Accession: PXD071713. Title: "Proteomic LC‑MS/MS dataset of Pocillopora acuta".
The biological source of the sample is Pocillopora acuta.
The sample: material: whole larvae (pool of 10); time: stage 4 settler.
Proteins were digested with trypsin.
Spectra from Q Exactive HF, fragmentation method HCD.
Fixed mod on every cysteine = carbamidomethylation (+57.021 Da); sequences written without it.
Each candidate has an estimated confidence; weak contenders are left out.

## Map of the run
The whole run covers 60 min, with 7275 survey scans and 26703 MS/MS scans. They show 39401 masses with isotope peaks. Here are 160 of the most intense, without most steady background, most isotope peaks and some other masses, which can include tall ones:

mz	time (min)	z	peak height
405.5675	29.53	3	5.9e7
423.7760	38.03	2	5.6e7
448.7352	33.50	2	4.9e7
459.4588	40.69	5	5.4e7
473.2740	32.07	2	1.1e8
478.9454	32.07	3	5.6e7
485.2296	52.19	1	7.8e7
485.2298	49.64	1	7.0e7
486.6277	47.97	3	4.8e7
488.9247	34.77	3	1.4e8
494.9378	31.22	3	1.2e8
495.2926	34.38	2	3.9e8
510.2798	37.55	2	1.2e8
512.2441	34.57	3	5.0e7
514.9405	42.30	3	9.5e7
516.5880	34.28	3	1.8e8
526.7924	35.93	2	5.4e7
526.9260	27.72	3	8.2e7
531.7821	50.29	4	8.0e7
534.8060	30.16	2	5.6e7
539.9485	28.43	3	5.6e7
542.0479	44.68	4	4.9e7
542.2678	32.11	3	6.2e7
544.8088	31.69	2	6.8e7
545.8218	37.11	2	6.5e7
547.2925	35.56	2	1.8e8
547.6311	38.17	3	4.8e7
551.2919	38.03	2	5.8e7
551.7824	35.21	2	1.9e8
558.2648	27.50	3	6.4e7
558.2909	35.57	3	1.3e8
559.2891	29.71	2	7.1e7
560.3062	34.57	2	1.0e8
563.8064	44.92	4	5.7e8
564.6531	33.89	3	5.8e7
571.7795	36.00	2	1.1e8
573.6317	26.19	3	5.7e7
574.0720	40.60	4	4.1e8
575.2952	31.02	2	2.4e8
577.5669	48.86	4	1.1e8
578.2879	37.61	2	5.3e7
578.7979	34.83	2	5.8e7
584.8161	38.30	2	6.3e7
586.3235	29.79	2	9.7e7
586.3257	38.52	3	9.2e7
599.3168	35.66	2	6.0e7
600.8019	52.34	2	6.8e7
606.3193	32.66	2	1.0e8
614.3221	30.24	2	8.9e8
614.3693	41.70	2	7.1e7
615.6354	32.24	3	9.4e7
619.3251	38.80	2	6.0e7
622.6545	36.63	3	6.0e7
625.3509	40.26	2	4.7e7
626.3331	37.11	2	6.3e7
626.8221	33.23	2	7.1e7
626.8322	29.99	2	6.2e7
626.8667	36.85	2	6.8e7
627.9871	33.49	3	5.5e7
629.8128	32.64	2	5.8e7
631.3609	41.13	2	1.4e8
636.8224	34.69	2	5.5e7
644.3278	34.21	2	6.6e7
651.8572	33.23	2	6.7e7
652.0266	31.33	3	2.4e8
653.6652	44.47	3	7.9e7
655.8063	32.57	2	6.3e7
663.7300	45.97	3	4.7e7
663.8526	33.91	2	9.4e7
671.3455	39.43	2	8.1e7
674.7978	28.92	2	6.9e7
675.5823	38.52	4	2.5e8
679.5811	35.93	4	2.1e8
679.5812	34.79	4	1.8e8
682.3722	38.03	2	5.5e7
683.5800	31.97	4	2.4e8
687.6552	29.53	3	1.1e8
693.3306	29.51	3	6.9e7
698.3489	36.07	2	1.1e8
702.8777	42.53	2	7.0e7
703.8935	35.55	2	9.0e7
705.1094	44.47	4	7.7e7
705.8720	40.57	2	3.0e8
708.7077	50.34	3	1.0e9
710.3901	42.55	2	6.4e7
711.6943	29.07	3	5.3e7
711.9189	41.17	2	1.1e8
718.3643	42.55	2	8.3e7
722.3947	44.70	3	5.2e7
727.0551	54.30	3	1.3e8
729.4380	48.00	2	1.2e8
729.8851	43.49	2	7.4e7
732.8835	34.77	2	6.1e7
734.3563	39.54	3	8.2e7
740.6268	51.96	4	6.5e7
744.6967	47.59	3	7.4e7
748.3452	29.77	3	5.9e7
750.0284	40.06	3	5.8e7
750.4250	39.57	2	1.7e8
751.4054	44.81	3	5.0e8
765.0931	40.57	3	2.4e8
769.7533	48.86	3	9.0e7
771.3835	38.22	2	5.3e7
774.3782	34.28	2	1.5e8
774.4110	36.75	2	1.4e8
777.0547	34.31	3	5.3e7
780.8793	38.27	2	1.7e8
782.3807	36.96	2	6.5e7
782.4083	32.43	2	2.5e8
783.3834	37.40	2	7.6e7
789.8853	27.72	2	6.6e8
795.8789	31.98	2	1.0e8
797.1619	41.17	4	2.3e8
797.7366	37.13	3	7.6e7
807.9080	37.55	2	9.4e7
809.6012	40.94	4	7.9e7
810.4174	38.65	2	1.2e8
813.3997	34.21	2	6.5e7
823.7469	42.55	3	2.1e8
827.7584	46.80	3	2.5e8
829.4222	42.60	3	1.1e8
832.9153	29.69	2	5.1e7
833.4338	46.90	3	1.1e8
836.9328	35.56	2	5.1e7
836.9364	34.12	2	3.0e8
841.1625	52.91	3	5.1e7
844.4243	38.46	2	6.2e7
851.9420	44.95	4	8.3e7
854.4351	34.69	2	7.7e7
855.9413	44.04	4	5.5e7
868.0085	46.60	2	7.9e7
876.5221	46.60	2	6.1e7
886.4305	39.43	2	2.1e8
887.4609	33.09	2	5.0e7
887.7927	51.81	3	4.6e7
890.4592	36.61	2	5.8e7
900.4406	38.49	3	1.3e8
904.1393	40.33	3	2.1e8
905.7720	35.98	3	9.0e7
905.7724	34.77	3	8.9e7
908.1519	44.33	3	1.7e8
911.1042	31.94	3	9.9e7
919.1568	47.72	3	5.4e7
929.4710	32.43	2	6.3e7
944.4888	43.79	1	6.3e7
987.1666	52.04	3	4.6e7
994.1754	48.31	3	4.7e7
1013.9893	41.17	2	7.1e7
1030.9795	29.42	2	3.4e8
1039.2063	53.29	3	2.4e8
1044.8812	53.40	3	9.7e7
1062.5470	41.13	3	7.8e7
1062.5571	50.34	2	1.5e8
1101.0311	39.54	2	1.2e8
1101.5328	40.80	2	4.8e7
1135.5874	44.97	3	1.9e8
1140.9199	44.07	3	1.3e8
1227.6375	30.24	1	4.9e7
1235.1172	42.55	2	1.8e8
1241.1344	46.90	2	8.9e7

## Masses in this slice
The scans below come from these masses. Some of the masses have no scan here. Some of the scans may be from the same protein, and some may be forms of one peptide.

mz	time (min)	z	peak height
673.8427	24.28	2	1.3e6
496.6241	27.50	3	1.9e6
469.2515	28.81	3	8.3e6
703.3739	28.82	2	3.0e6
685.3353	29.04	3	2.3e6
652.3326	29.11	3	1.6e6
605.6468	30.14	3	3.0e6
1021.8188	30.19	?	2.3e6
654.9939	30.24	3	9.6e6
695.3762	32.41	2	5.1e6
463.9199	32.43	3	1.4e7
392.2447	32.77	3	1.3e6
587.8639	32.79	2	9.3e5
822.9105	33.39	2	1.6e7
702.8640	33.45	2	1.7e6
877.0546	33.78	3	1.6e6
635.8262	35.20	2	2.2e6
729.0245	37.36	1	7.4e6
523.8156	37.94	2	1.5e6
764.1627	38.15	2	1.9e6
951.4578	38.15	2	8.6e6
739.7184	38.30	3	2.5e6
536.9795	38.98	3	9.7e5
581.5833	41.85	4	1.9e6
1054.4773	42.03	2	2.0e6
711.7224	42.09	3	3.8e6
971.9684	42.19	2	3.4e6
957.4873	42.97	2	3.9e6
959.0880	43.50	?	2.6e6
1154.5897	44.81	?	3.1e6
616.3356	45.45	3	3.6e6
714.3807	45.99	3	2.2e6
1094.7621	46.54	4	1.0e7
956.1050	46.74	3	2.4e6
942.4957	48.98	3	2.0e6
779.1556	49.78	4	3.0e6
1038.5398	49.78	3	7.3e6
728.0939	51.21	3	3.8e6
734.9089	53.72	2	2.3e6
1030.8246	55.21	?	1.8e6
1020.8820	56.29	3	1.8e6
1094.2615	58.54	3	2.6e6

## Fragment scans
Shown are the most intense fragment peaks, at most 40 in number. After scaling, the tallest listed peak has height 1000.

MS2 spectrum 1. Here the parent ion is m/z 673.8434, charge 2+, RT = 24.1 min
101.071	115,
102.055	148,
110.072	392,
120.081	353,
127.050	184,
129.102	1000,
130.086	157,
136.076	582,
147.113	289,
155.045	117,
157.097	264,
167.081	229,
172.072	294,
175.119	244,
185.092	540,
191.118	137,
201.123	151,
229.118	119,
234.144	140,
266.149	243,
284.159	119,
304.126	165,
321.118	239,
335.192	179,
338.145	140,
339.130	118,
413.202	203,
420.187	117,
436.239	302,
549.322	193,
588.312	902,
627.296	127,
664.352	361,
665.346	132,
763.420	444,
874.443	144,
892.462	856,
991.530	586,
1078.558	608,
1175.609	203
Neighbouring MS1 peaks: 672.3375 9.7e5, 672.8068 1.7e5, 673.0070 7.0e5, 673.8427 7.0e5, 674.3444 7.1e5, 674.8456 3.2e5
Putative peptide: GNPSVEVDITTSK
P(correct): 0.99
Not ruled out: none in contention
From: Enolase (PMEA_00028253, A0AAU9XQJ5, Pocillopora meandrina)
Fragment ions:
102.055  immonium E
129.102  y1-18
130.086  y1-17
147.113  y1
155.045  b2-17
157.097  int(PS-28)
167.081  int(PS-18)
172.072  b2
185.092  int(PS)
201.123  int(VE-28)
229.118  int(VE)
234.144  y2
266.149  int(PSV-18)
284.159  int(PSV)
335.192  y3
338.145  b4-18
339.130  b4-17
413.202  int(PSVE)
436.239  y4
549.322  y5
588.312  y11(2+)
627.296  int(PSVEVD)
664.352  y6
763.420  y7
874.443  y8-18
892.462  y8
991.530  y9
1078.558  y10
1175.609  y11

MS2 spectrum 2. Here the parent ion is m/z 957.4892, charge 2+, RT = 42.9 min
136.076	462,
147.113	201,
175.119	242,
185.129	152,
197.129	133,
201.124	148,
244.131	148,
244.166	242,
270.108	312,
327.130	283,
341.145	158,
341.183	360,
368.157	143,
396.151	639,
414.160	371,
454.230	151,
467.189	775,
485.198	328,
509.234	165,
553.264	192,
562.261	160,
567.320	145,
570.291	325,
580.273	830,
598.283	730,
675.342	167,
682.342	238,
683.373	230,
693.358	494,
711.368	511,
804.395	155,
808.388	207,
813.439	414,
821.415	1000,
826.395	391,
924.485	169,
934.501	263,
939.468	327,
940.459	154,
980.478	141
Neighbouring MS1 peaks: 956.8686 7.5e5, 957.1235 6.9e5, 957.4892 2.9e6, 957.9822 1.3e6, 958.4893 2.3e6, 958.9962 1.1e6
Putative peptide: LAMQEFM[+15.9949]LLPTGASNFK
P(correct): 0.50
Not ruled out: none in contention
From: Enolase (PMEA_00028253, A0AAU9XQJ5, Pocillopora meandrina), if the peptide is right
Fragment ions:
147.113  y1
185.129  b2
804.395  y8-17
821.415  y8
934.501  y9

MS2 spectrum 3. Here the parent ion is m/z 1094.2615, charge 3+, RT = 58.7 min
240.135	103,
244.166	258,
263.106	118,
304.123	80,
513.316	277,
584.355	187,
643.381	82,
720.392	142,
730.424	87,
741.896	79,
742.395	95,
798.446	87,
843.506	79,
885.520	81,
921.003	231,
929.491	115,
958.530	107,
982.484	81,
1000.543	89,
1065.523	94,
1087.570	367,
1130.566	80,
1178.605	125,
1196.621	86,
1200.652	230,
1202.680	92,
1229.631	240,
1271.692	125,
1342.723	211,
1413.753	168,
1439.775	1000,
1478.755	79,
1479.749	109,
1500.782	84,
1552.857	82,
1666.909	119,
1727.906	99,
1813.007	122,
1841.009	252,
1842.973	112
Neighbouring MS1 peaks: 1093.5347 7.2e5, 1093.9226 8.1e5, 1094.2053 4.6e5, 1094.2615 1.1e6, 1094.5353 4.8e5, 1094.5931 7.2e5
Putative peptide: LREGTQLMNSVLASLNLPAAIEDLSGQTIPK at M+1
P(correct): 0.99
Not ruled out: none in contention
From: BRO1 domain-containing protein (PMEA_00014123, A0AAU9WZP3, Pocillopora meandrina)
Fragment ions:
240.135  int(PAA)
244.166  y2
643.381  y6
720.392  y14(2+)
730.424  y7
741.896  b14-18(2+)
742.395  b14-17(2+)
798.446  b7
843.506  y8
921.003  b17(2+)
929.491  b8
958.530  y9
1087.570  y10
1130.566  b10
1200.652  y11
1229.631  b11
1271.692  y12
1342.723  b12
1413.753  b13
1439.775  y14
1500.782  b14
1552.857  y15
1666.909  y16
1727.906  b16
1813.007  a17
1841.009  b17

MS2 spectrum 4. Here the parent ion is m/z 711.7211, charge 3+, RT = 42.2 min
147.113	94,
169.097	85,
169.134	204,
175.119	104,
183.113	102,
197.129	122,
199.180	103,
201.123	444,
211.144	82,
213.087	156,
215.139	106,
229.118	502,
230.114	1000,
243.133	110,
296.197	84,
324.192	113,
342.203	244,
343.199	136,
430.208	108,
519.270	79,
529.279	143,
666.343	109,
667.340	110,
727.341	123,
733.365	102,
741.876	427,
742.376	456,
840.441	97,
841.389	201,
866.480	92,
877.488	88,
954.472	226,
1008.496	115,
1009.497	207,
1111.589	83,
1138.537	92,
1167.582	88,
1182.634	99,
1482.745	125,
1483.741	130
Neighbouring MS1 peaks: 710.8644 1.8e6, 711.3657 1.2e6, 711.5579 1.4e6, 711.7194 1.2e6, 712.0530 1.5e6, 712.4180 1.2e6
Putative peptide: EVILPVPAFNVINGGSHAGNK
P(correct): 0.90
Not ruled out: none in contention
From: Enolase (PMEA_00028253, A0AAU9XQJ5, Pocillopora meandrina)
Fragment ions:
147.113  y1
201.123  a2
229.118  b2
324.192  b3-18
342.203  b3
430.208  int(PAFN)
529.279  int(PAFNV)
727.341  y8
733.365  y15-17(2+)
741.876  y15(2+)
742.376  y15(2+) iso1
841.389  y9
954.472  y10
1167.582  y12
1482.745  y15
1483.741  y15 iso1

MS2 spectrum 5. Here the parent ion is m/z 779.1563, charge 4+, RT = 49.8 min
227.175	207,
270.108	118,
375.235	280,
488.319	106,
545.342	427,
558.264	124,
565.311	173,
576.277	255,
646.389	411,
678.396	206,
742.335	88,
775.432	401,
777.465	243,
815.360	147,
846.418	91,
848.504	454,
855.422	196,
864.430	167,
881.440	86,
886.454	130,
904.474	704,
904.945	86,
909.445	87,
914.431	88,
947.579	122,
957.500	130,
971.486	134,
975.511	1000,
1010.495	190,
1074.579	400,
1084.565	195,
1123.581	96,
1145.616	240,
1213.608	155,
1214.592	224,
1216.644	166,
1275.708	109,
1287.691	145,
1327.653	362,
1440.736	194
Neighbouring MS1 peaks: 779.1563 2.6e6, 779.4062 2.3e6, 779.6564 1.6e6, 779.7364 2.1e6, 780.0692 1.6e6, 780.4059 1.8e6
Putative peptide: ILTVEDHYIEGGIGETVAAAVAEETGITVR
P(correct): 0.99
Not ruled out: none in contention
From: Transketolase (pdam_00003282, A0A3M6TIH2, Pocillopora damicornis)
Fragment ions:
227.175  b2
375.235  y3
488.319  y4
545.342  y5
646.389  y6
775.432  y7
855.422  b16-18(2+)
864.430  b16(2+)
904.474  y8
957.500  y9-18
971.486  b8
975.511  y9
1074.579  y10
1084.565  b9
1145.616  y11
1213.608  b10
1216.644  y12
1287.691  y13
1327.653  b12
1440.736  b13
Probably mixed in: QGQYVPM[+15.9949]EIAEQVAVIYAGVR (3+, m/z 779.74): y5 565.311, b5 576.277, y6 678.396, y7 777.465, y8 848.504, y12 1275.708

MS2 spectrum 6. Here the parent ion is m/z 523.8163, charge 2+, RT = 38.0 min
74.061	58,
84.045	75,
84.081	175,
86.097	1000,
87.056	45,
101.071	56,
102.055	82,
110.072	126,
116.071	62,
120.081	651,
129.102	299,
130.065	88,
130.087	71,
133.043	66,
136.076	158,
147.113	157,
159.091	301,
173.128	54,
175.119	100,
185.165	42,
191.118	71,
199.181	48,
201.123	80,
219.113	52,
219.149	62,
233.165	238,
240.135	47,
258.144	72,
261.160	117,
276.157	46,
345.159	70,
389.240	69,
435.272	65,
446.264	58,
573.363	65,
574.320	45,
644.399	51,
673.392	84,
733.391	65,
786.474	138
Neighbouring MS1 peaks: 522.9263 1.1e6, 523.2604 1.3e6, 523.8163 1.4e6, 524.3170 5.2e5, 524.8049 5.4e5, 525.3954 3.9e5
Putative peptide: LFLVQLGEK
P(correct): 0.99
Not ruled out: none in contention
From: Cleavage and polyadenylation specificity factor subunit 5 (pdam_00018809, A0A3M6UCT8, Pocillopora damicornis)
Fragment ions:
84.045  immonium E-18
84.081  immonium K-17
86.097  immonium L/I
101.071  immonium Q
102.055  immonium E
120.081  immonium F
129.102  y1-18
130.087  y1-17
147.113  y1
233.165  a2
258.144  y2-18
261.160  b2
276.157  y2
446.264  y4
574.320  y5
673.392  y6
786.474  y7

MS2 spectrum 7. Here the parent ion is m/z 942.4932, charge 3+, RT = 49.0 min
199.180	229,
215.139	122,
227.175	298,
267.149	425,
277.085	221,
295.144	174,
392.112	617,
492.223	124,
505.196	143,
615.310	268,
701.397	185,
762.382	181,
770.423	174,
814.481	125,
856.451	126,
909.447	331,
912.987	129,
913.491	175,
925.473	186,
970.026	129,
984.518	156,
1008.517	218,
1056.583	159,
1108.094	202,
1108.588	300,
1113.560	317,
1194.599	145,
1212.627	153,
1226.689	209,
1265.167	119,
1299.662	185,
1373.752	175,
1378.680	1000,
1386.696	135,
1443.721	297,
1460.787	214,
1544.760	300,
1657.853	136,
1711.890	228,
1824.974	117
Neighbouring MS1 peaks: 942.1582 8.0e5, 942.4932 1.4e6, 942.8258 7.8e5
Putative peptide: FFNTVNYIIGGHSFGLNQIENGILR at M+2
P(correct): 0.90
Not ruled out: none in contention
From: DEP domain-containing protein (pdam_00020219, A0A3M6UHV9, Pocillopora damicornis)
Fragment ions:
267.149  a2
295.144  b2
492.223  b4-18
701.397  y6
814.481  y7
856.451  y16(2+)
912.987  y17(2+)
913.491  y17(2+) iso1
1056.583  y9
1108.094  y20(2+)
1108.588  y20(2+) iso1
1226.689  y11
1265.167  y23(2+)
1373.752  y12
1460.787  y13
1711.890  y16
1824.974  y17

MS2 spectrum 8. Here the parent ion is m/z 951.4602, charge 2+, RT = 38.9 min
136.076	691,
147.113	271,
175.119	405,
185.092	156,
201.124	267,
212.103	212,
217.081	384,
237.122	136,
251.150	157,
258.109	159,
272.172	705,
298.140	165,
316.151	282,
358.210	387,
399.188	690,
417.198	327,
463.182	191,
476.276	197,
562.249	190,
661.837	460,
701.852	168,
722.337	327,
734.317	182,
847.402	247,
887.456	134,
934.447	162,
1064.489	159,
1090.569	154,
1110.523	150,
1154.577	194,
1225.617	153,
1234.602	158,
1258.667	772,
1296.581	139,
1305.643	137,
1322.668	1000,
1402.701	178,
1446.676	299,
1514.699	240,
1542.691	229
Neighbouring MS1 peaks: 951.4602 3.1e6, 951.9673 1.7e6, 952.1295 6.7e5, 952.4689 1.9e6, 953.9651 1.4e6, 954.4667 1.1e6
Putative peptide: TDVTYPAGFM[+15.9949]DVISIEK
P(correct): 0.99
Not ruled out: none in contention
From: RNA-binding S4 domain-containing protein (PMEA_00009128, A0AAU9WPY0, Pocillopora meandrina)
Fragment ions:
136.076  immonium Y
147.113  y1
201.124  int(VT)
217.081  b2
298.140  b3-18
316.151  b3
399.188  b4-18
417.198  b4
476.276  y4
562.249  b5-18
661.837  y12(2+)
1154.577  y10
1225.617  y11
1258.667  y12-64
1305.643  y12-17
1322.668  y12

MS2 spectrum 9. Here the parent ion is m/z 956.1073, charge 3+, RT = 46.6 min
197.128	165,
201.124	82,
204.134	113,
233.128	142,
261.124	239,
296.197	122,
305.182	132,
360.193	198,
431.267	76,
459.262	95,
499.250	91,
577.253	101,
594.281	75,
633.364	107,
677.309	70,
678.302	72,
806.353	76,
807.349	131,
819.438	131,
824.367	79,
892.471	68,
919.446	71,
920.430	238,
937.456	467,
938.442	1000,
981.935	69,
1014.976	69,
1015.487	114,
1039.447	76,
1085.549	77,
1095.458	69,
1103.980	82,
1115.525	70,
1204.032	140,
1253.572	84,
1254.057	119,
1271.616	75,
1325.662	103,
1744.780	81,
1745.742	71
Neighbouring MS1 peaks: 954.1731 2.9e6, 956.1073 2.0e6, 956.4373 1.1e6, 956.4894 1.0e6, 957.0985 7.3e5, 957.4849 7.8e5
Putative peptide: YPVVSIEDAFDQDDWEHWSQLTGK at M+1
P(correct): 0.99
Not ruled out: none in contention
From: Enolase (PMEA_00028253, A0AAU9XQJ5, Pocillopora meandrina)
Fragment ions:
201.124  y4-17(2+)
204.134  y2
233.128  a2
261.124  b2
296.197  int(PVV)
305.182  y3
360.193  b3
431.267  a4
459.262  b4
633.364  y6
806.353  y13-18(2+)
819.438  y7
981.935  y16(2+)
1039.447  y17(2+)
1085.549  y9
1095.458  y18-17(2+)
1103.980  y18(2+)
1204.032  y20(2+)
1253.572  y21(2+)
1271.616  y10
1744.780  y14

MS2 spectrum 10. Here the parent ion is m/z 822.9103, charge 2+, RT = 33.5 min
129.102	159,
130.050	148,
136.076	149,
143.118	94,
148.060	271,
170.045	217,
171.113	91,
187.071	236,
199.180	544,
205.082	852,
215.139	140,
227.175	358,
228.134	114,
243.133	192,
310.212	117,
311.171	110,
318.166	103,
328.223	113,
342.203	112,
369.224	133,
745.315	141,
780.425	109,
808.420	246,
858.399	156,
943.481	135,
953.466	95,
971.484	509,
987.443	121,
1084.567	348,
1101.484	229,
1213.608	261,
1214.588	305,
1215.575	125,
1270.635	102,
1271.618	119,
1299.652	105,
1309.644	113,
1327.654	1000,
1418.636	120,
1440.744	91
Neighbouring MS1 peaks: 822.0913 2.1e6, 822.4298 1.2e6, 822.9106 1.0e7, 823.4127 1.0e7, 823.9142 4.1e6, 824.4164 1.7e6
Against scan 5, the neutral mass is about 1468.79 Da lighter. The peaks in common include scan 5's b2, b8, b9, b10, b12 and b13.
Putative peptide: ILTVEDHYIEGGIGE
P(correct): 0.99
Not ruled out: none in contention
From: Transketolase (pdam_00003282, A0A3M6TIH2, Pocillopora damicornis)
Fragment ions:
130.050  y1-18
136.076  immonium Y
143.118  int(GI-28)
148.060  y1
171.113  int(GI)
187.071  y2-18
199.180  a2
205.082  y2
215.139  int(LT)
227.175  b2
228.134  int(GGI)
243.133  int(IE)
310.212  b3-18
318.166  y3
328.223  b3
780.425  a7
808.420  b7
953.466  b8-18
971.484  b8
1084.567  b9
1213.608  b10
1270.635  b11
1299.652  a12
1309.644  b12-18
1327.654  b12
1418.636  y13
1440.744  b13

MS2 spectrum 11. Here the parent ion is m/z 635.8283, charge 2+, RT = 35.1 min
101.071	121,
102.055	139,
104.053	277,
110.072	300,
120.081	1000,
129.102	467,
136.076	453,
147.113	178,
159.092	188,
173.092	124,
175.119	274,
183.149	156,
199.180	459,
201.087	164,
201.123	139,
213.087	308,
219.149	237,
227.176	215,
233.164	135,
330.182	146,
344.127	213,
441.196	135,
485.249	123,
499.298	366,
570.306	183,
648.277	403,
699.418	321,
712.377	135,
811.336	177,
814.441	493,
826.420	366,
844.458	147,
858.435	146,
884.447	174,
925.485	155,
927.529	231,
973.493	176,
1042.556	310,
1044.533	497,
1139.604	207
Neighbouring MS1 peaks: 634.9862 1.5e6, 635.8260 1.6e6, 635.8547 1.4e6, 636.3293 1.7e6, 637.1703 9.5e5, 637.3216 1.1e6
Putative peptide: MPDIDSLGPIGR
P(correct): 0.99
Not ruled out: none in contention
From: BRO1 domain-containing protein (PMEA_00014123, A0AAU9WZP3, Pocillopora meandrina)
Fragment ions:
104.053  immonium M
175.119  y1
344.127  b3
441.196  int(PDID)
499.298  y5
570.306  y11(2+)
699.418  y7
814.441  y8
927.529  y9
1042.556  y10
1139.604  y11
Probably mixed in: EAFVNNIYFR (2+, m/z 636.82): b2 201.087, y3 485.249, y5 712.377, y6 826.420, y7 925.485

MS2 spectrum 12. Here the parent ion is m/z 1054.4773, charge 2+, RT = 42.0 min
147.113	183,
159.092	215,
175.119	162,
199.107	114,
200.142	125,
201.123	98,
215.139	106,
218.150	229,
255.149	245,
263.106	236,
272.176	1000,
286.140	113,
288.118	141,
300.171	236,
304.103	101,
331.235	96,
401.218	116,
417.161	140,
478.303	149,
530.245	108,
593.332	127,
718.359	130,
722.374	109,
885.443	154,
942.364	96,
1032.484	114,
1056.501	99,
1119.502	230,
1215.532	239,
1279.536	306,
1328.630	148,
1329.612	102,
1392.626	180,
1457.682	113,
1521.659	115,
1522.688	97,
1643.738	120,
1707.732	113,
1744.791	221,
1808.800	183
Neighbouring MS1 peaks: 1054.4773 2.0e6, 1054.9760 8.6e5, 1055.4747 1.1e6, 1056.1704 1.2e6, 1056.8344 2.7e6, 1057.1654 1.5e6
Putative peptide: WITGEELCSM[+15.9949]YEDFIAK
P(correct): 0.90
Not ruled out: none in contention
From: a variant or close relative of Enolase (PMEA_00028253, A0AAU9XQJ5, Pocillopora meandrina)
Fragment ions:
147.113  y1
159.092  immonium W
200.142  y2-18
201.123  y2-17
215.139  int(IT)
218.150  y2
272.176  a2
288.118  int(TGE)
300.171  b2
331.235  y3
401.218  b3
417.161  int(TGEE)
478.303  y4
593.332  y5
722.374  y6
885.443  y7
1032.484  y8
1119.502  y9
1215.532  y10-64
1279.536  y10
1328.630  y11-64
1392.626  y11
1521.659  y12
1643.738  y14-64
1707.732  y14
1808.800  y15

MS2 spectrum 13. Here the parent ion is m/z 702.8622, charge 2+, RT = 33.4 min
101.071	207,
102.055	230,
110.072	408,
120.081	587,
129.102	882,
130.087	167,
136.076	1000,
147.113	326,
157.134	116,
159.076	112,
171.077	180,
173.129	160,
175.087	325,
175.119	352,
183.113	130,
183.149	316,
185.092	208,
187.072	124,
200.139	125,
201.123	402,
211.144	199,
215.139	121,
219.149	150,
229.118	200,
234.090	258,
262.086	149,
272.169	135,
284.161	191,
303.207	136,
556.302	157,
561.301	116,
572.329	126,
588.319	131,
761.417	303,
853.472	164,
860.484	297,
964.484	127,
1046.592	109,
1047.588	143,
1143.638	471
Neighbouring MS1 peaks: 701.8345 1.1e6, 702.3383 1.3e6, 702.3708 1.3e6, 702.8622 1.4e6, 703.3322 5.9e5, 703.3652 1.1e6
Putative peptide: CTPSVVSLGESLR
P(correct): 0.99
Not ruled out: none in contention
From: Uncharacterized protein (pdam_00016344, A0A3M6TU27, Pocillopora damicornis)
Fragment ions:
102.055  immonium E
175.119  y1
234.090  a2
262.086  b2
284.161  int(PSV)
561.301  y5
572.329  y11(2+)
761.417  y7
860.484  y8
1046.592  y10
1047.588  y10 iso1
1143.638  y11

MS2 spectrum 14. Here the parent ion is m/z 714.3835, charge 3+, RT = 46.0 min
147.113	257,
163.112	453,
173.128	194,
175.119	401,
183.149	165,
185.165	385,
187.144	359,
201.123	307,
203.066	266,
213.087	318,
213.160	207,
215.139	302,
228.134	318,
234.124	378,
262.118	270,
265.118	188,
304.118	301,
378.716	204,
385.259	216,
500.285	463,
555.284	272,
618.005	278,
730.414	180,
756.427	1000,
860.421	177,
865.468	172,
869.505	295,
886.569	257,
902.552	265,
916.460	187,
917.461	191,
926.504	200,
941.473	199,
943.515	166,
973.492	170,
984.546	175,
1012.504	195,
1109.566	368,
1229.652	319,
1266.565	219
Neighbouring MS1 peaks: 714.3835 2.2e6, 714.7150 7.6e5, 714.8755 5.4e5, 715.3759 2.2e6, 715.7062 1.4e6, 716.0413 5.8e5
Putative peptide: GGLNAIDKLM[+15.9949]QDLPELLER
P(correct): 0.90
Not ruled out: none in contention
From: BRO1 domain-containing protein (PMEA_00014123, A0AAU9WZP3, Pocillopora meandrina)
Fragment ions:
175.119  y1
228.134  b3
378.716  y6(2+)
756.427  y6
869.505  y7
984.546  y8
1012.504  b10-17

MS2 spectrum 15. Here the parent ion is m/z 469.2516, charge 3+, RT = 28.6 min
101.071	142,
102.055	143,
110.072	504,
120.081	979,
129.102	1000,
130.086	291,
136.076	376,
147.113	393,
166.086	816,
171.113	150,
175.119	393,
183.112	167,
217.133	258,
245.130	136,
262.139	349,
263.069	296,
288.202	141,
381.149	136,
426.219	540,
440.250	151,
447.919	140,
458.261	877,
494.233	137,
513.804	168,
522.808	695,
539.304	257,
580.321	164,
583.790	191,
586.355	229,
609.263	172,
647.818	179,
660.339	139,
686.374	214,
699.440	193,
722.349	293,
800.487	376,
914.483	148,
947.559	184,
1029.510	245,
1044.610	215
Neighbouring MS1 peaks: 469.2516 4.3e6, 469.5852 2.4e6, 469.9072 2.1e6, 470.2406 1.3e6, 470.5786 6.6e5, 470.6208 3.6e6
Putative peptide: VM[+15.9949]DPFTLKPVDK
P(correct): 0.99
Not ruled out: none in contention
From: Transketolase (pdam_00003282, A0A3M6TIH2, Pocillopora damicornis)
Fragment ions:
120.081  immonium F
129.102  y1-18
130.086  y1-17
147.113  y1
183.112  b2-64
217.133  int(PF-28)
245.130  int(PF)
262.139  y2
263.069  int(M[+15.9949]D)
440.250  y4-18
447.919  parent-64(3+)
458.261  y4
513.804  y9-18(2+)
522.808  y9(2+)
580.321  y10(2+)
586.355  y5
699.440  y6
800.487  y7
947.559  y8
1044.610  y9

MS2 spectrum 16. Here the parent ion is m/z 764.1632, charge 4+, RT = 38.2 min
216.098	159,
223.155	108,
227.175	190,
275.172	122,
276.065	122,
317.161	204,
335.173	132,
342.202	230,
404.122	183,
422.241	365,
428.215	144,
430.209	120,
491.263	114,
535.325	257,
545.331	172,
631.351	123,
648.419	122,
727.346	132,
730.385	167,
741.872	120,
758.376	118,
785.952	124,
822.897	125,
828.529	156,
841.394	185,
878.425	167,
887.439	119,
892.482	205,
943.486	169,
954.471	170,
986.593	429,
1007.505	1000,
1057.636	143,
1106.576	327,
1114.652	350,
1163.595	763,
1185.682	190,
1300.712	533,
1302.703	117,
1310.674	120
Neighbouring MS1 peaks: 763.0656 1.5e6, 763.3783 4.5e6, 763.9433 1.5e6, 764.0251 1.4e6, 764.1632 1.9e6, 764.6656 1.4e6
Putative peptide: HIADLAGNKEVILPVPAFNVINGGSHAGNK at M+1
P(correct): 0.60
Not ruled out: none in contention
From: Enolase (PMEA_00028253, A0AAU9XQJ5, Pocillopora meandrina), if the peptide is right
Fragment ions:
223.155  a2
631.351  b12(2+)
727.346  y8
741.872  y15(2+)
785.952  b15(2+)
841.394  y9
954.471  y10

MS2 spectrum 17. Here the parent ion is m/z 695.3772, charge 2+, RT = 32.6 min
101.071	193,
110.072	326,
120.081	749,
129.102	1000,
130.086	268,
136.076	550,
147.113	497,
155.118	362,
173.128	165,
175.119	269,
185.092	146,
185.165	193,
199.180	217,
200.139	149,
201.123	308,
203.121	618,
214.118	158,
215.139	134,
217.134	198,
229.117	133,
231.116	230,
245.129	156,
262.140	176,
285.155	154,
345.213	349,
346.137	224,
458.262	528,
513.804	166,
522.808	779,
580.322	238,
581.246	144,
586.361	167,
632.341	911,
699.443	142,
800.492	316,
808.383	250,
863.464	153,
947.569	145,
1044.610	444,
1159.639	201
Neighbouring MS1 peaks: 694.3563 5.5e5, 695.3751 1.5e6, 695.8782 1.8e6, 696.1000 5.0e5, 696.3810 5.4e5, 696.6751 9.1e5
Compared with scan 15, the neutral mass is about 15.99 Da lighter. Recurring here: that scan's y4, y5, y6, y7, y8, y9, y9(2+) and y10(2+).
Putative peptide: VMDPFTLKPVDK
P(correct): 0.99
Not ruled out: none in contention
From: Transketolase (pdam_00003282, A0A3M6TIH2, Pocillopora damicornis)
Fragment ions:
120.081  immonium F
129.102  y1-18
130.086  y1-17
147.113  y1
203.121  a2
215.139  int(TL)
217.134  int(PF-28)
231.116  b2
245.129  int(PF)
262.140  y2
458.262  y4
513.804  y9-18(2+)
522.808  y9(2+)
580.322  y10(2+)
586.361  y5
699.443  y6
800.492  y7
947.569  y8
1044.610  y9
1159.639  y10

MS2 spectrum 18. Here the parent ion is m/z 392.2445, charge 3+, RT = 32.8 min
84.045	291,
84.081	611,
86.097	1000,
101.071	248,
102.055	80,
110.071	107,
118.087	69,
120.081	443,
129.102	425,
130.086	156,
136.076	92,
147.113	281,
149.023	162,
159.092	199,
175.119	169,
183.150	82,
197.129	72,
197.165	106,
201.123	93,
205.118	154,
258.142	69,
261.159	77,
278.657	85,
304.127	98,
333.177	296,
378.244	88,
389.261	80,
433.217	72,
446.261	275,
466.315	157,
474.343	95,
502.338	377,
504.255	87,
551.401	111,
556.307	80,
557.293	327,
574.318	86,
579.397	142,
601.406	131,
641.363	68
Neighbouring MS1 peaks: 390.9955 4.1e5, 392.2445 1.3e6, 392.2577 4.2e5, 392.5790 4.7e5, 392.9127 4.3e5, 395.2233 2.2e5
Compared with scan 6, the neutral mass is about 128.09 Da heavier. Recurring here: that scan's y1, y4 and y5.
Putative peptide: KLFLVQLGEK
P(correct): 0.99
Not ruled out: none in contention
From: Cleavage and polyadenylation specificity factor subunit 5 (pdam_00018809, A0A3M6UCT8, Pocillopora damicornis)
Fragment ions:
84.045  immonium E-18
84.081  immonium K-17
86.097  immonium L/I
101.071  immonium Q
102.055  immonium E
120.081  immonium F
129.102  y1-18
130.086  y1-17
147.113  y1
258.142  y2-18
261.159  int(LF)
278.657  y5-18(2+)
333.177  y3
446.261  y4
474.343  a4
502.338  b4
556.307  y5-18
557.293  y5-17
574.318  y5
601.406  b5

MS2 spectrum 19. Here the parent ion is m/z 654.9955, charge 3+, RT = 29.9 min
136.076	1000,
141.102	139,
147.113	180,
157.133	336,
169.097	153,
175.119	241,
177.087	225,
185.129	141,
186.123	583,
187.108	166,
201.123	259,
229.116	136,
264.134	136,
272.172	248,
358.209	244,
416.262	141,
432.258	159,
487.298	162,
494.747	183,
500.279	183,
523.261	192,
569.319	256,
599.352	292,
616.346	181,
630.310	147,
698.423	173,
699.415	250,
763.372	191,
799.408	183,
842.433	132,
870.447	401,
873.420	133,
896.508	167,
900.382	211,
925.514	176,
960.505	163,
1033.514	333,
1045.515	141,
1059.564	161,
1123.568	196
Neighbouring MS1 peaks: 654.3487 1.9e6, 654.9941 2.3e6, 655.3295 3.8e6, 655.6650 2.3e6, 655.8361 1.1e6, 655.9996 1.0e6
Putative peptide: unknown

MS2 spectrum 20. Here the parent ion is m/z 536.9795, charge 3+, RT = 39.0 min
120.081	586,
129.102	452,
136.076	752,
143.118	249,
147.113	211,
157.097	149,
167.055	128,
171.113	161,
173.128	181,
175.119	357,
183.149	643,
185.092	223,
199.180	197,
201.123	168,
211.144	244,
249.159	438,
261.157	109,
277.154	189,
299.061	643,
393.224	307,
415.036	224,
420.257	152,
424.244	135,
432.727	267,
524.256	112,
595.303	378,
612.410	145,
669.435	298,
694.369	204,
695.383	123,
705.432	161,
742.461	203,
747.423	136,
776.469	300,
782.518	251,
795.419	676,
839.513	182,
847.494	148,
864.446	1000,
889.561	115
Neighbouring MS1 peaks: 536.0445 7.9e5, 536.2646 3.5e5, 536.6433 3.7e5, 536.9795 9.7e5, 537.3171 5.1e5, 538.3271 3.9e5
Putative peptide: AVENVNSIIGPALIAK
P(correct): 0.90
Not ruled out: none in contention
From: Enolase (PMEA_00028253, A0AAU9XQJ5, Pocillopora meandrina)
Fragment ions:
129.102  y1-18
143.118  a2
147.113  y1
171.113  b2
201.123  y2-17
612.410  y6
669.435  y7
782.518  y8

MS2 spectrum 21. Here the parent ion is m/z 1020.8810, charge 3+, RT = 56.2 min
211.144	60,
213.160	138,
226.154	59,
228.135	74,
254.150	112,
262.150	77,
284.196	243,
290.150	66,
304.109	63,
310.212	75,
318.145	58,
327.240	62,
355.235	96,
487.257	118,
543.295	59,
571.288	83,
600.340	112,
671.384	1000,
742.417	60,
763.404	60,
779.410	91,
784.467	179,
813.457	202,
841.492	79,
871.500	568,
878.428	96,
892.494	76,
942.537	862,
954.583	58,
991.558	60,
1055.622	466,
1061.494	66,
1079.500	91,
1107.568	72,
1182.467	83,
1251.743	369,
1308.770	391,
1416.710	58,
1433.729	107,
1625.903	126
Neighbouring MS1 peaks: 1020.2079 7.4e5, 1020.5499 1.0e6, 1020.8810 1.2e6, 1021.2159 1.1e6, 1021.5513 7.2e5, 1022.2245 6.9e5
Putative peptide: LVAAPLFELYDNSPGYGPVIASLPQALSR at M+2
P(correct): 0.98
Not ruled out: none in contention
From: Cleavage and polyadenylation specificity factor subunit 5 (pdam_00018809, A0A3M6UCT8, Pocillopora damicornis)
Fragment ions:
211.144  int(PL)
213.160  b2
254.150  int(GPV)
262.150  y2
284.196  b3
310.212  int(PVI)
318.145  int(PGY)
327.240  a4
355.235  b4
487.257  int(PLFE)
571.288  int(PGYGPV)
600.340  int(PLFEL)
671.384  y6
763.404  int(PLFELY)
784.467  y7
813.457  y16(2+)
841.492  b8
871.500  y8
942.537  y9
1055.622  y10
1251.743  y12
1308.770  y13
1416.710  b13-17
1433.729  b13
1625.903  y16

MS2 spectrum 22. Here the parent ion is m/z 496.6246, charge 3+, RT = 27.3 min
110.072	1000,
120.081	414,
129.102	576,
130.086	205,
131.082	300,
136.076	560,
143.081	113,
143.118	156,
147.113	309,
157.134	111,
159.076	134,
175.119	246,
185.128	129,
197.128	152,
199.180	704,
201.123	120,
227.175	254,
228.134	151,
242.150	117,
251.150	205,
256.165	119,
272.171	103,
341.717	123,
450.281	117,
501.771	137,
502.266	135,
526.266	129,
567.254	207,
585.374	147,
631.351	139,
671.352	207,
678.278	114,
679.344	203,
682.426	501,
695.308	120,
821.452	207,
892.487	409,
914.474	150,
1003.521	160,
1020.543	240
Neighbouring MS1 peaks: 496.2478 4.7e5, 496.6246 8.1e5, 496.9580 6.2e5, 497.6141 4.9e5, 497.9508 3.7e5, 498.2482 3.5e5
Putative peptide: ILAAVQAANDKFVK
P(correct): 0.90
Not ruled out: none in contention
From: BRO1 domain-containing protein (PMEA_00014123, A0AAU9WZP3, Pocillopora meandrina)
Fragment ions:
120.081  immonium F
129.102  y1-18
130.086  y1-17
147.113  y1
197.128  y3(2+)
199.180  a2
227.175  b2
242.150  int(AAV)
256.165  int(LAA)
501.771  y9-18(2+)
502.266  y9-17(2+)
631.351  y12(2+)
821.452  y7
892.487  y8
1003.521  y9-17
1020.543  y9

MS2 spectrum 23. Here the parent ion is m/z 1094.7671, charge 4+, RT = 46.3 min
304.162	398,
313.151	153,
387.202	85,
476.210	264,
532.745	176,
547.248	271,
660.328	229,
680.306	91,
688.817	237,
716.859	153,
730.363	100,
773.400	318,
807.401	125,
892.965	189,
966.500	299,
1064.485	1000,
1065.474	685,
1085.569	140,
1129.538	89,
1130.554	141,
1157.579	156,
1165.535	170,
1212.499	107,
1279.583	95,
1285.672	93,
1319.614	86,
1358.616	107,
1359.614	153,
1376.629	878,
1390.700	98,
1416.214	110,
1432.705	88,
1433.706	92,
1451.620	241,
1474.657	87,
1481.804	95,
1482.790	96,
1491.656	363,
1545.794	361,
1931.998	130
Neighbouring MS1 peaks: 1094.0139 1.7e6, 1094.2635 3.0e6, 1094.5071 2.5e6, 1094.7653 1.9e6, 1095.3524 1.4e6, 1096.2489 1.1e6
Putative peptide: unassigned
Several fragments fit a peptide of similar m/z: IM[+15.9949]KPPHGCPLGDLLPAAFPETFCESVDPNTPCFLAGDER (4+, m/z 1093.76): y2 304.162, y4 476.210, y5 547.248, y6 660.328, y7 807.401, y9 1064.485, y10 1165.535, y12 1376.629, b13 1432.705, y13 1491.656, b14 1545.794, b18 1931.998

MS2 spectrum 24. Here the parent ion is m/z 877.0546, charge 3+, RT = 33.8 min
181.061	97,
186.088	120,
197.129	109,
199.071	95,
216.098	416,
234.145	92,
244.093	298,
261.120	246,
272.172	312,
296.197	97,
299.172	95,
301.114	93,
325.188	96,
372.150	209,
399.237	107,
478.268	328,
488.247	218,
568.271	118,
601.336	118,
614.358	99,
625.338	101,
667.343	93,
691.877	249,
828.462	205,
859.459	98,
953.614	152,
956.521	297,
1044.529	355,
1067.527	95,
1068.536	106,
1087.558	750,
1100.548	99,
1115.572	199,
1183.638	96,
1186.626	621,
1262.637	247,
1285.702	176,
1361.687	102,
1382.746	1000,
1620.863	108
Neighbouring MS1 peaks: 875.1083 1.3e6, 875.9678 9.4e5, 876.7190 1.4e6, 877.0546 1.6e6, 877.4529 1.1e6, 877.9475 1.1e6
Putative peptide: SQNTEDEGEM[+15.9949]EVFAPNHAFPFSK at M+2
P(correct): 0.85
Not ruled out: none in contention
From: Uncharacterized protein (pdam_00016344, A0A3M6TU27, Pocillopora damicornis)
Fragment ions:
199.071  b2-17
216.098  b2
234.145  y2
478.268  y4
625.338  y5
1044.529  y9
1115.572  y10
1262.637  y11

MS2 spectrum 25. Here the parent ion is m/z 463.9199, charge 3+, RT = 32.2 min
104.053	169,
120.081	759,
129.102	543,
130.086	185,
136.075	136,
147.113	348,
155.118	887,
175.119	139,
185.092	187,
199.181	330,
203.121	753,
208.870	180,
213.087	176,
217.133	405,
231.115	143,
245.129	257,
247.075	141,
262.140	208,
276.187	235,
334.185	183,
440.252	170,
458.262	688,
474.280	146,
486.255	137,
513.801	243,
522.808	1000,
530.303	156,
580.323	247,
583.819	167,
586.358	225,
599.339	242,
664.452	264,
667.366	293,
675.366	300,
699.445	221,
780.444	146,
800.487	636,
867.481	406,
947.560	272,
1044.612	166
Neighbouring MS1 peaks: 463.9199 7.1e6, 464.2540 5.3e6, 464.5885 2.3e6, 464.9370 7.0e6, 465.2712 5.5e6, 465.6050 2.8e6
Same neutral mass as scan 17, at another charge and at about the same time. Recurring here: scan 17's y4, y5, y6, y7, y8, y9, y9(2+) and y10(2+).
Putative peptide: VMDPFTLKPVDK
P(correct): 0.99
Not ruled out: none in contention
From: Transketolase (pdam_00003282, A0A3M6TIH2, Pocillopora damicornis)
Fragment ions:
104.053  immonium M
120.081  immonium F
129.102  y1-18
130.086  y1-17
147.113  y1
185.092  int(DP-28)
203.121  a2
213.087  int(DP)
217.133  int(PF-28)
231.115  b2
245.129  int(PF)
247.075  int(MD)
262.140  y2
440.252  y4-18
458.262  y4
474.280  y8(2+)
513.801  y9-18(2+)
522.808  y9(2+)
580.323  y10(2+)
586.358  y5
699.445  y6
800.487  y7
947.560  y8
1044.612  y9

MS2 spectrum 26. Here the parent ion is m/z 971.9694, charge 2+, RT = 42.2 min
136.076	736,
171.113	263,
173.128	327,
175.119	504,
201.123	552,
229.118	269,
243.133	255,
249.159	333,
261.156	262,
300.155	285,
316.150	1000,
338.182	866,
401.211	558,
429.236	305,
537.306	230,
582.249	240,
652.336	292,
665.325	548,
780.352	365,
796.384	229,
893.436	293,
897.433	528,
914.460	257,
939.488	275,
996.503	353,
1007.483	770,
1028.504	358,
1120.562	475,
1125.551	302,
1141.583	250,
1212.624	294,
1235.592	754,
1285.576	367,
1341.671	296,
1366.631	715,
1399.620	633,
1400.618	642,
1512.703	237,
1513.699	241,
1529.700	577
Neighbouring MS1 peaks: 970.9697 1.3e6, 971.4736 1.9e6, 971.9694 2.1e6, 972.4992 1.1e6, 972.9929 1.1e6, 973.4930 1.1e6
Putative peptide: LGIEYMDINLDTYPER at M+1
P(correct): 0.99
Not ruled out: none in contention
From: DEP domain-containing protein (pdam_00020219, A0A3M6UHV9, Pocillopora damicornis)
Fragment ions:
136.076  immonium Y
171.113  b2
175.119  y1
300.155  int(GIE)
401.211  y3
665.325  y5
780.352  y6
893.436  y7
1007.483  y8
1120.562  y9
1235.592  y10
1366.631  y11
1529.700  y12

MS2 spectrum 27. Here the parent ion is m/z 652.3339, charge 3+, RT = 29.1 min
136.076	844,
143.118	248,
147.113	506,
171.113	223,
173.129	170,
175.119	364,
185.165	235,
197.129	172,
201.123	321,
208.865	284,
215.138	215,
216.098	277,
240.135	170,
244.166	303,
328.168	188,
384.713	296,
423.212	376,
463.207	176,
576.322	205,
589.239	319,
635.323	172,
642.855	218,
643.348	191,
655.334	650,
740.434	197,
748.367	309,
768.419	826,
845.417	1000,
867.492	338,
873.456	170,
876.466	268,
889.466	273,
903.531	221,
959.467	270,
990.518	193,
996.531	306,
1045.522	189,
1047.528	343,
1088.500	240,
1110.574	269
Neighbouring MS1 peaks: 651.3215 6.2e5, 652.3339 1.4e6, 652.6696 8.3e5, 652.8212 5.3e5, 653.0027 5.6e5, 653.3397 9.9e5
Putative peptide: RLPCQLVENPGDCIGVK
P(correct): 0.99
Not ruled out: none in contention
From: Uncharacterized protein (pdam_00016344, A0A3M6TU27, Pocillopora damicornis)
Fragment ions:
143.118  int(IG-28)
147.113  y1
171.113  int(IG)
175.119  b3-18(2+)
328.168  b5(2+)
384.713  b6(2+)
423.212  y8(2+)
576.322  y5
655.334  b5
748.367  y7
768.419  b6
845.417  y8
867.492  b7
959.467  y9
996.531  b8
1088.500  y10
1110.574  b9

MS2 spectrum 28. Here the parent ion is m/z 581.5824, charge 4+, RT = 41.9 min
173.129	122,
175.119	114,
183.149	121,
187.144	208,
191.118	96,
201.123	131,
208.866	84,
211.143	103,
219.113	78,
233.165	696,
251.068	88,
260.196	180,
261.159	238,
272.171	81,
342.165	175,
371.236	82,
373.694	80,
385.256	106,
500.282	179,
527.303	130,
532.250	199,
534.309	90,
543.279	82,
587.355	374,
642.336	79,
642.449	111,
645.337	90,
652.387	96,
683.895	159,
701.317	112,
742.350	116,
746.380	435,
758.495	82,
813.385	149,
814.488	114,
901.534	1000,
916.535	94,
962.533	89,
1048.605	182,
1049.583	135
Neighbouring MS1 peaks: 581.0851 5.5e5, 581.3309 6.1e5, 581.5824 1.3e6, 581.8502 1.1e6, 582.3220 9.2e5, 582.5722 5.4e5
Putative peptide: TIRYPDPLISLHDTVVIEIK at M+1
P(correct): 0.90
Not ruled out: none in contention
From: RNA-binding S4 domain-containing protein (PMEA_00009128, A0AAU9WPY0, Pocillopora meandrina)
Fragment ions:
187.144  a2
260.196  y2
371.236  b3
373.694  b6(2+)
527.303  y9(2+)
532.250  int(RYPD)
534.309  b4
683.895  y12(2+)
746.380  b6
916.535  y8

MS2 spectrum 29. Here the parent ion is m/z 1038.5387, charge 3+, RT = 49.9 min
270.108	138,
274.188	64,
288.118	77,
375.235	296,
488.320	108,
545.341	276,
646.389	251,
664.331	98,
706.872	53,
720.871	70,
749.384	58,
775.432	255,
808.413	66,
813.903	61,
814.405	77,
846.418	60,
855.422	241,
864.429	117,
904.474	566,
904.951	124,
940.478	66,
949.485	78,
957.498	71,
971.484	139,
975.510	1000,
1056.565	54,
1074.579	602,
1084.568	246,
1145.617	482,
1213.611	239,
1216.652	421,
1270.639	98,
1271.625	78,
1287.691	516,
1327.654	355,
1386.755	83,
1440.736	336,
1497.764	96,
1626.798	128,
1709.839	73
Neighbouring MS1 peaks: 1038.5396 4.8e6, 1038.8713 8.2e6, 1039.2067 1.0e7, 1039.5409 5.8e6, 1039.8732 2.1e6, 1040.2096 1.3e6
The same neutral mass as scan 5, in a different charge state and at about the same time. Shared peaks include scan 5's y6, y7, y8, y9, y10, y11, y12 and y13.
Putative peptide: ILTVEDHYIEGGIGETVAAAVAEETGITVR
P(correct): 0.99
Not ruled out: none in contention
From: Transketolase (pdam_00003282, A0A3M6TIH2, Pocillopora damicornis)
Fragment ions:
270.108  int(GET-18)
274.188  y2
288.118  int(GET)
375.235  y3
488.320  y4
545.341  y5
646.389  y6
664.331  b12(2+)
720.871  b13(2+)
749.384  b14(2+)
775.432  y7
808.413  b7
813.903  b15(2+)
814.405  b15(2+) iso1
855.422  b16-18(2+)
864.429  b16(2+)
904.474  y8
904.951  b17-18(2+)
940.478  b18-18(2+)
949.485  b18(2+)
957.498  y9-18
971.484  b8
975.510  y9
1056.565  y10-18
1074.579  y10
1084.568  b9
1145.617  y11
1213.611  b10
1216.652  y12
1270.639  b11
1287.691  y13
1327.654  b12
1386.755  y14
1440.736  b13
1497.764  b14
1626.798  b15
1709.839  b16-18

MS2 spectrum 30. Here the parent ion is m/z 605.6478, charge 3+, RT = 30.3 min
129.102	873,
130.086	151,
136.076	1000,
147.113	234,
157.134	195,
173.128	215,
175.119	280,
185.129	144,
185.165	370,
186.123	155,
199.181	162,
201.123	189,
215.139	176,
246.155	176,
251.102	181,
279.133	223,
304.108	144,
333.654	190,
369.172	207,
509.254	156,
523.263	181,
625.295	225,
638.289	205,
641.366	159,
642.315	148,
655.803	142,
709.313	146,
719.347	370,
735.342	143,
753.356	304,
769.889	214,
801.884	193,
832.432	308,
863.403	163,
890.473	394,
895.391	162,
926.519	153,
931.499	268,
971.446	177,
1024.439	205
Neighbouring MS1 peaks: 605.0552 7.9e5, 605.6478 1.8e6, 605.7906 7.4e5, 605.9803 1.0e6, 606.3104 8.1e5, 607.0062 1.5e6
Putative peptide: LVPM[+15.9949]AVHNALQAYESR
P(correct): 0.90
Not ruled out: none in contention
From: a variant or close relative of BRO1 domain-containing protein (PMEA_00014123, A0AAU9WZP3, Pocillopora meandrina)
Fragment ions:
136.076  immonium Y
175.119  y1
185.165  a2
625.295  y5
735.342  y6-18
753.356  y6
769.889  y14-64(2+)
801.884  y14(2+)
931.499  b9-18

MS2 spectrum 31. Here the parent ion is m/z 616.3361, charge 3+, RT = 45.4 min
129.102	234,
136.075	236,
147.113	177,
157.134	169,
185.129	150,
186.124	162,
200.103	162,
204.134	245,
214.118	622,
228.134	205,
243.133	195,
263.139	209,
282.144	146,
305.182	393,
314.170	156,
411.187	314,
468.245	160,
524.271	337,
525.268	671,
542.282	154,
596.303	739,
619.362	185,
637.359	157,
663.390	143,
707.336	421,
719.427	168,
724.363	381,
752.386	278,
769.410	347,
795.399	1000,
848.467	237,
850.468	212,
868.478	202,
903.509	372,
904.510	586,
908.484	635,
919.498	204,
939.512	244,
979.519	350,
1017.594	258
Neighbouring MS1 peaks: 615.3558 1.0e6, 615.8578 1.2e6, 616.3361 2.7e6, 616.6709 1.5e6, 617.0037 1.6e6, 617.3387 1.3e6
Putative peptide: EGLELLNVAIAQAGYTGK
P(correct): 0.99
Not ruled out: none in contention
From: Enolase (PMEA_00028253, A0AAU9XQJ5, Pocillopora meandrina)
Fragment ions:
129.102  y1-18
136.075  immonium Y
147.113  y1
157.134  int(AI-28)
185.129  int(AI)
186.124  y2-18
200.103  int(AQ)
204.134  y2
214.118  int(NV)
228.134  int(LN)
243.133  int(LE)
263.139  y5(2+)
282.144  b3-18
305.182  y3
411.187  b4-18
468.245  y4
524.271  b5-18
525.268  y5
542.282  b5
596.303  y6
637.359  b6-18
707.336  y7-17
724.363  y7
752.386  b7-17
769.410  b7
795.399  y8
850.468  b8-18
868.478  b8
908.484  y9
939.512  b9
979.519  y10

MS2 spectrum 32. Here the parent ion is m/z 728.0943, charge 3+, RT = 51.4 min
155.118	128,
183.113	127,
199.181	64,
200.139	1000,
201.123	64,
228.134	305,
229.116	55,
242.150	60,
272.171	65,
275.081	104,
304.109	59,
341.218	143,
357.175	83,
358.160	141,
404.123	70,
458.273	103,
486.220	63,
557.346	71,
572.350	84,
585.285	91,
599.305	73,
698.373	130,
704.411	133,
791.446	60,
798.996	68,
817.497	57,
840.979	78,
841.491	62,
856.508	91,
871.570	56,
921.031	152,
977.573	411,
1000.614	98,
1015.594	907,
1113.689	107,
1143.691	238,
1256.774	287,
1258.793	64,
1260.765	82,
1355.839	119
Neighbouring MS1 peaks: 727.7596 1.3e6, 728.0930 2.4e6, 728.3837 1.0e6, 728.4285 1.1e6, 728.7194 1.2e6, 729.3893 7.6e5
Putative peptide: unidentified

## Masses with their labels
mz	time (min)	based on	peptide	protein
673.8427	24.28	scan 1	GNPSVEVDITTSK	Enolase (A0AAU9XQJ5)
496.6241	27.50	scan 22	ILAAVQAANDKFVK	BRO1 domain-containing protein (A0AAU9WZP3)
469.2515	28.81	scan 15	VM[+15.9949]DPFTLKPVDK	Transketolase (A0A3M6TIH2)
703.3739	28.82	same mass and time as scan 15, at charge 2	VM[+15.9949]DPFTLKPVDK	Transketolase (A0A3M6TIH2)
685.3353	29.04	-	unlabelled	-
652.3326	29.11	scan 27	RLPCQLVENPGDCIGVK	Uncharacterized protein (A0A3M6TU27)
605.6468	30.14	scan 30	LVPM[+15.9949]AVHNALQAYESR	a variant or close relative of BRO1 domain-containing protein (A0AAU9WZP3)
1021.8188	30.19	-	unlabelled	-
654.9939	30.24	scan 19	unlabelled	-
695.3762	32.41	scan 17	VMDPFTLKPVDK	Transketolase (A0A3M6TIH2)
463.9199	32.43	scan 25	VMDPFTLKPVDK	Transketolase (A0A3M6TIH2)
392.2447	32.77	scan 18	KLFLVQLGEK	Cleavage and polyadenylation specificity factor subunit 5 (A0A3M6UCT8)
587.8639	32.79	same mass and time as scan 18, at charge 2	KLFLVQLGEK	Cleavage and polyadenylation specificity factor subunit 5 (A0A3M6UCT8)
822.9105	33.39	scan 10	ILTVEDHYIEGGIGE	Transketolase (A0A3M6TIH2)
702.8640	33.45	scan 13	CTPSVVSLGESLR	Uncharacterized protein (A0A3M6TU27)
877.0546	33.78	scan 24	SQNTEDEGEM[+15.9949]EVFAPNHAFPFSK at M+2	Uncharacterized protein (A0A3M6TU27)
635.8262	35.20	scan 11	MPDIDSLGPIGR	BRO1 domain-containing protein (A0AAU9WZP3)
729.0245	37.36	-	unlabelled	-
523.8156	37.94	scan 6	LFLVQLGEK	Cleavage and polyadenylation specificity factor subunit 5 (A0A3M6UCT8)
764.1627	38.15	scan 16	HIADLAGNKEVILPVPAFNVINGGSHAGNK at M+1 (uncertain)	Enolase (A0AAU9XQJ5), if the peptide is right
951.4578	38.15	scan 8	TDVTYPAGFM[+15.9949]DVISIEK	RNA-binding S4 domain-containing protein (A0AAU9WPY0)
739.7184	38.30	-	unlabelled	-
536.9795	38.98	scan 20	AVENVNSIIGPALIAK	Enolase (A0AAU9XQJ5)
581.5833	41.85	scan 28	TIRYPDPLISLHDTVVIEIK at M+1	RNA-binding S4 domain-containing protein (A0AAU9WPY0)
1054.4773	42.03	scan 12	WITGEELCSM[+15.9949]YEDFIAK	a variant or close relative of Enolase (A0AAU9XQJ5)
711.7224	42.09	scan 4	EVILPVPAFNVINGGSHAGNK	Enolase (A0AAU9XQJ5)
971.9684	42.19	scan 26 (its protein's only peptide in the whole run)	LGIEYMDINLDTYPER at M+1	DEP domain-containing protein (A0A3M6UHV9) (rests on one peptide)
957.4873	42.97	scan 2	LAMQEFM[+15.9949]LLPTGASNFK (only a guess)	Enolase (A0AAU9XQJ5), if the peptide is right
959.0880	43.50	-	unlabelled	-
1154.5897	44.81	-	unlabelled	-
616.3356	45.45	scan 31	EGLELLNVAIAQAGYTGK	Enolase (A0AAU9XQJ5)
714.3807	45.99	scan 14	GGLNAIDKLM[+15.9949]QDLPELLER	BRO1 domain-containing protein (A0AAU9WZP3)
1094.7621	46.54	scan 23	unlabelled	-
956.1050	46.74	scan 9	YPVVSIEDAFDQDDWEHWSQLTGK at M+1	Enolase (A0AAU9XQJ5)
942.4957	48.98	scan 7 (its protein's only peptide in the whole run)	FFNTVNYIIGGHSFGLNQIENGILR at M+2	DEP domain-containing protein (A0A3M6UHV9) (rests on one peptide)
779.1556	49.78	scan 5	ILTVEDHYIEGGIGETVAAAVAEETGITVR	Transketolase (A0A3M6TIH2)
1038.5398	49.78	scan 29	ILTVEDHYIEGGIGETVAAAVAEETGITVR	Transketolase (A0A3M6TIH2)
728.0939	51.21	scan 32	unlabelled	-
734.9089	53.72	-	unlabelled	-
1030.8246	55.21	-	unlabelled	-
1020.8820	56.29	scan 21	LVAAPLFELYDNSPGYGPVIASLPQALSR at M+2	Cleavage and polyadenylation specificity factor subunit 5 (A0A3M6UCT8)
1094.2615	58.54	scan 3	LREGTQLMNSVLASLNLPAAIEDLSGQTIPK at M+1	BRO1 domain-containing protein (A0AAU9WZP3)

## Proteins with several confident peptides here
- Scans 1, 4, 9, 12, 20 and 31: 6 peptides of Enolase (PMEA_00028253, A0AAU9XQJ5, Pocillopora meandrina) or of its close relatives. Scans 2 and 16 may belong here too.
- Scans 3, 11, 14, 22 and 30: 5 peptides of BRO1 domain-containing protein (PMEA_00014123, A0AAU9WZP3, Pocillopora meandrina) or of its close relatives.
- Scans 5, 10, 15, 17, 25 and 29: 3 peptides of Transketolase (pdam_00003282, A0A3M6TIH2, Pocillopora damicornis). These scans cover residues 535-546 and 560-589 of its 623 residues.
- Scans 6, 18 and 21: 3 peptides of Cleavage and polyadenylation specificity factor subunit 5 (pdam_00018809, A0A3M6UCT8, Pocillopora damicornis). These scans cover residues 233-242 and 253-281 of its 281 residues.
- Scans 7 and 26: 2 peptides of DEP domain-containing protein (pdam_00020219, A0A3M6UHV9, Pocillopora damicornis). These scans cover residues 37-52 and 328-352 of its 493 residues.
- Scans 8 and 28: 2 peptides of RNA-binding S4 domain-containing protein (PMEA_00009128, A0AAU9WPY0, Pocillopora meandrina). These scans cover residues 78-94 and 146-165 of its 265 residues.
- Scans 13, 24 and 27: 3 peptides of Uncharacterized protein (pdam_00016344, A0A3M6TU27, Pocillopora damicornis). These scans cover residues 34-46, 86-102 and 371-393 of its 830 residues.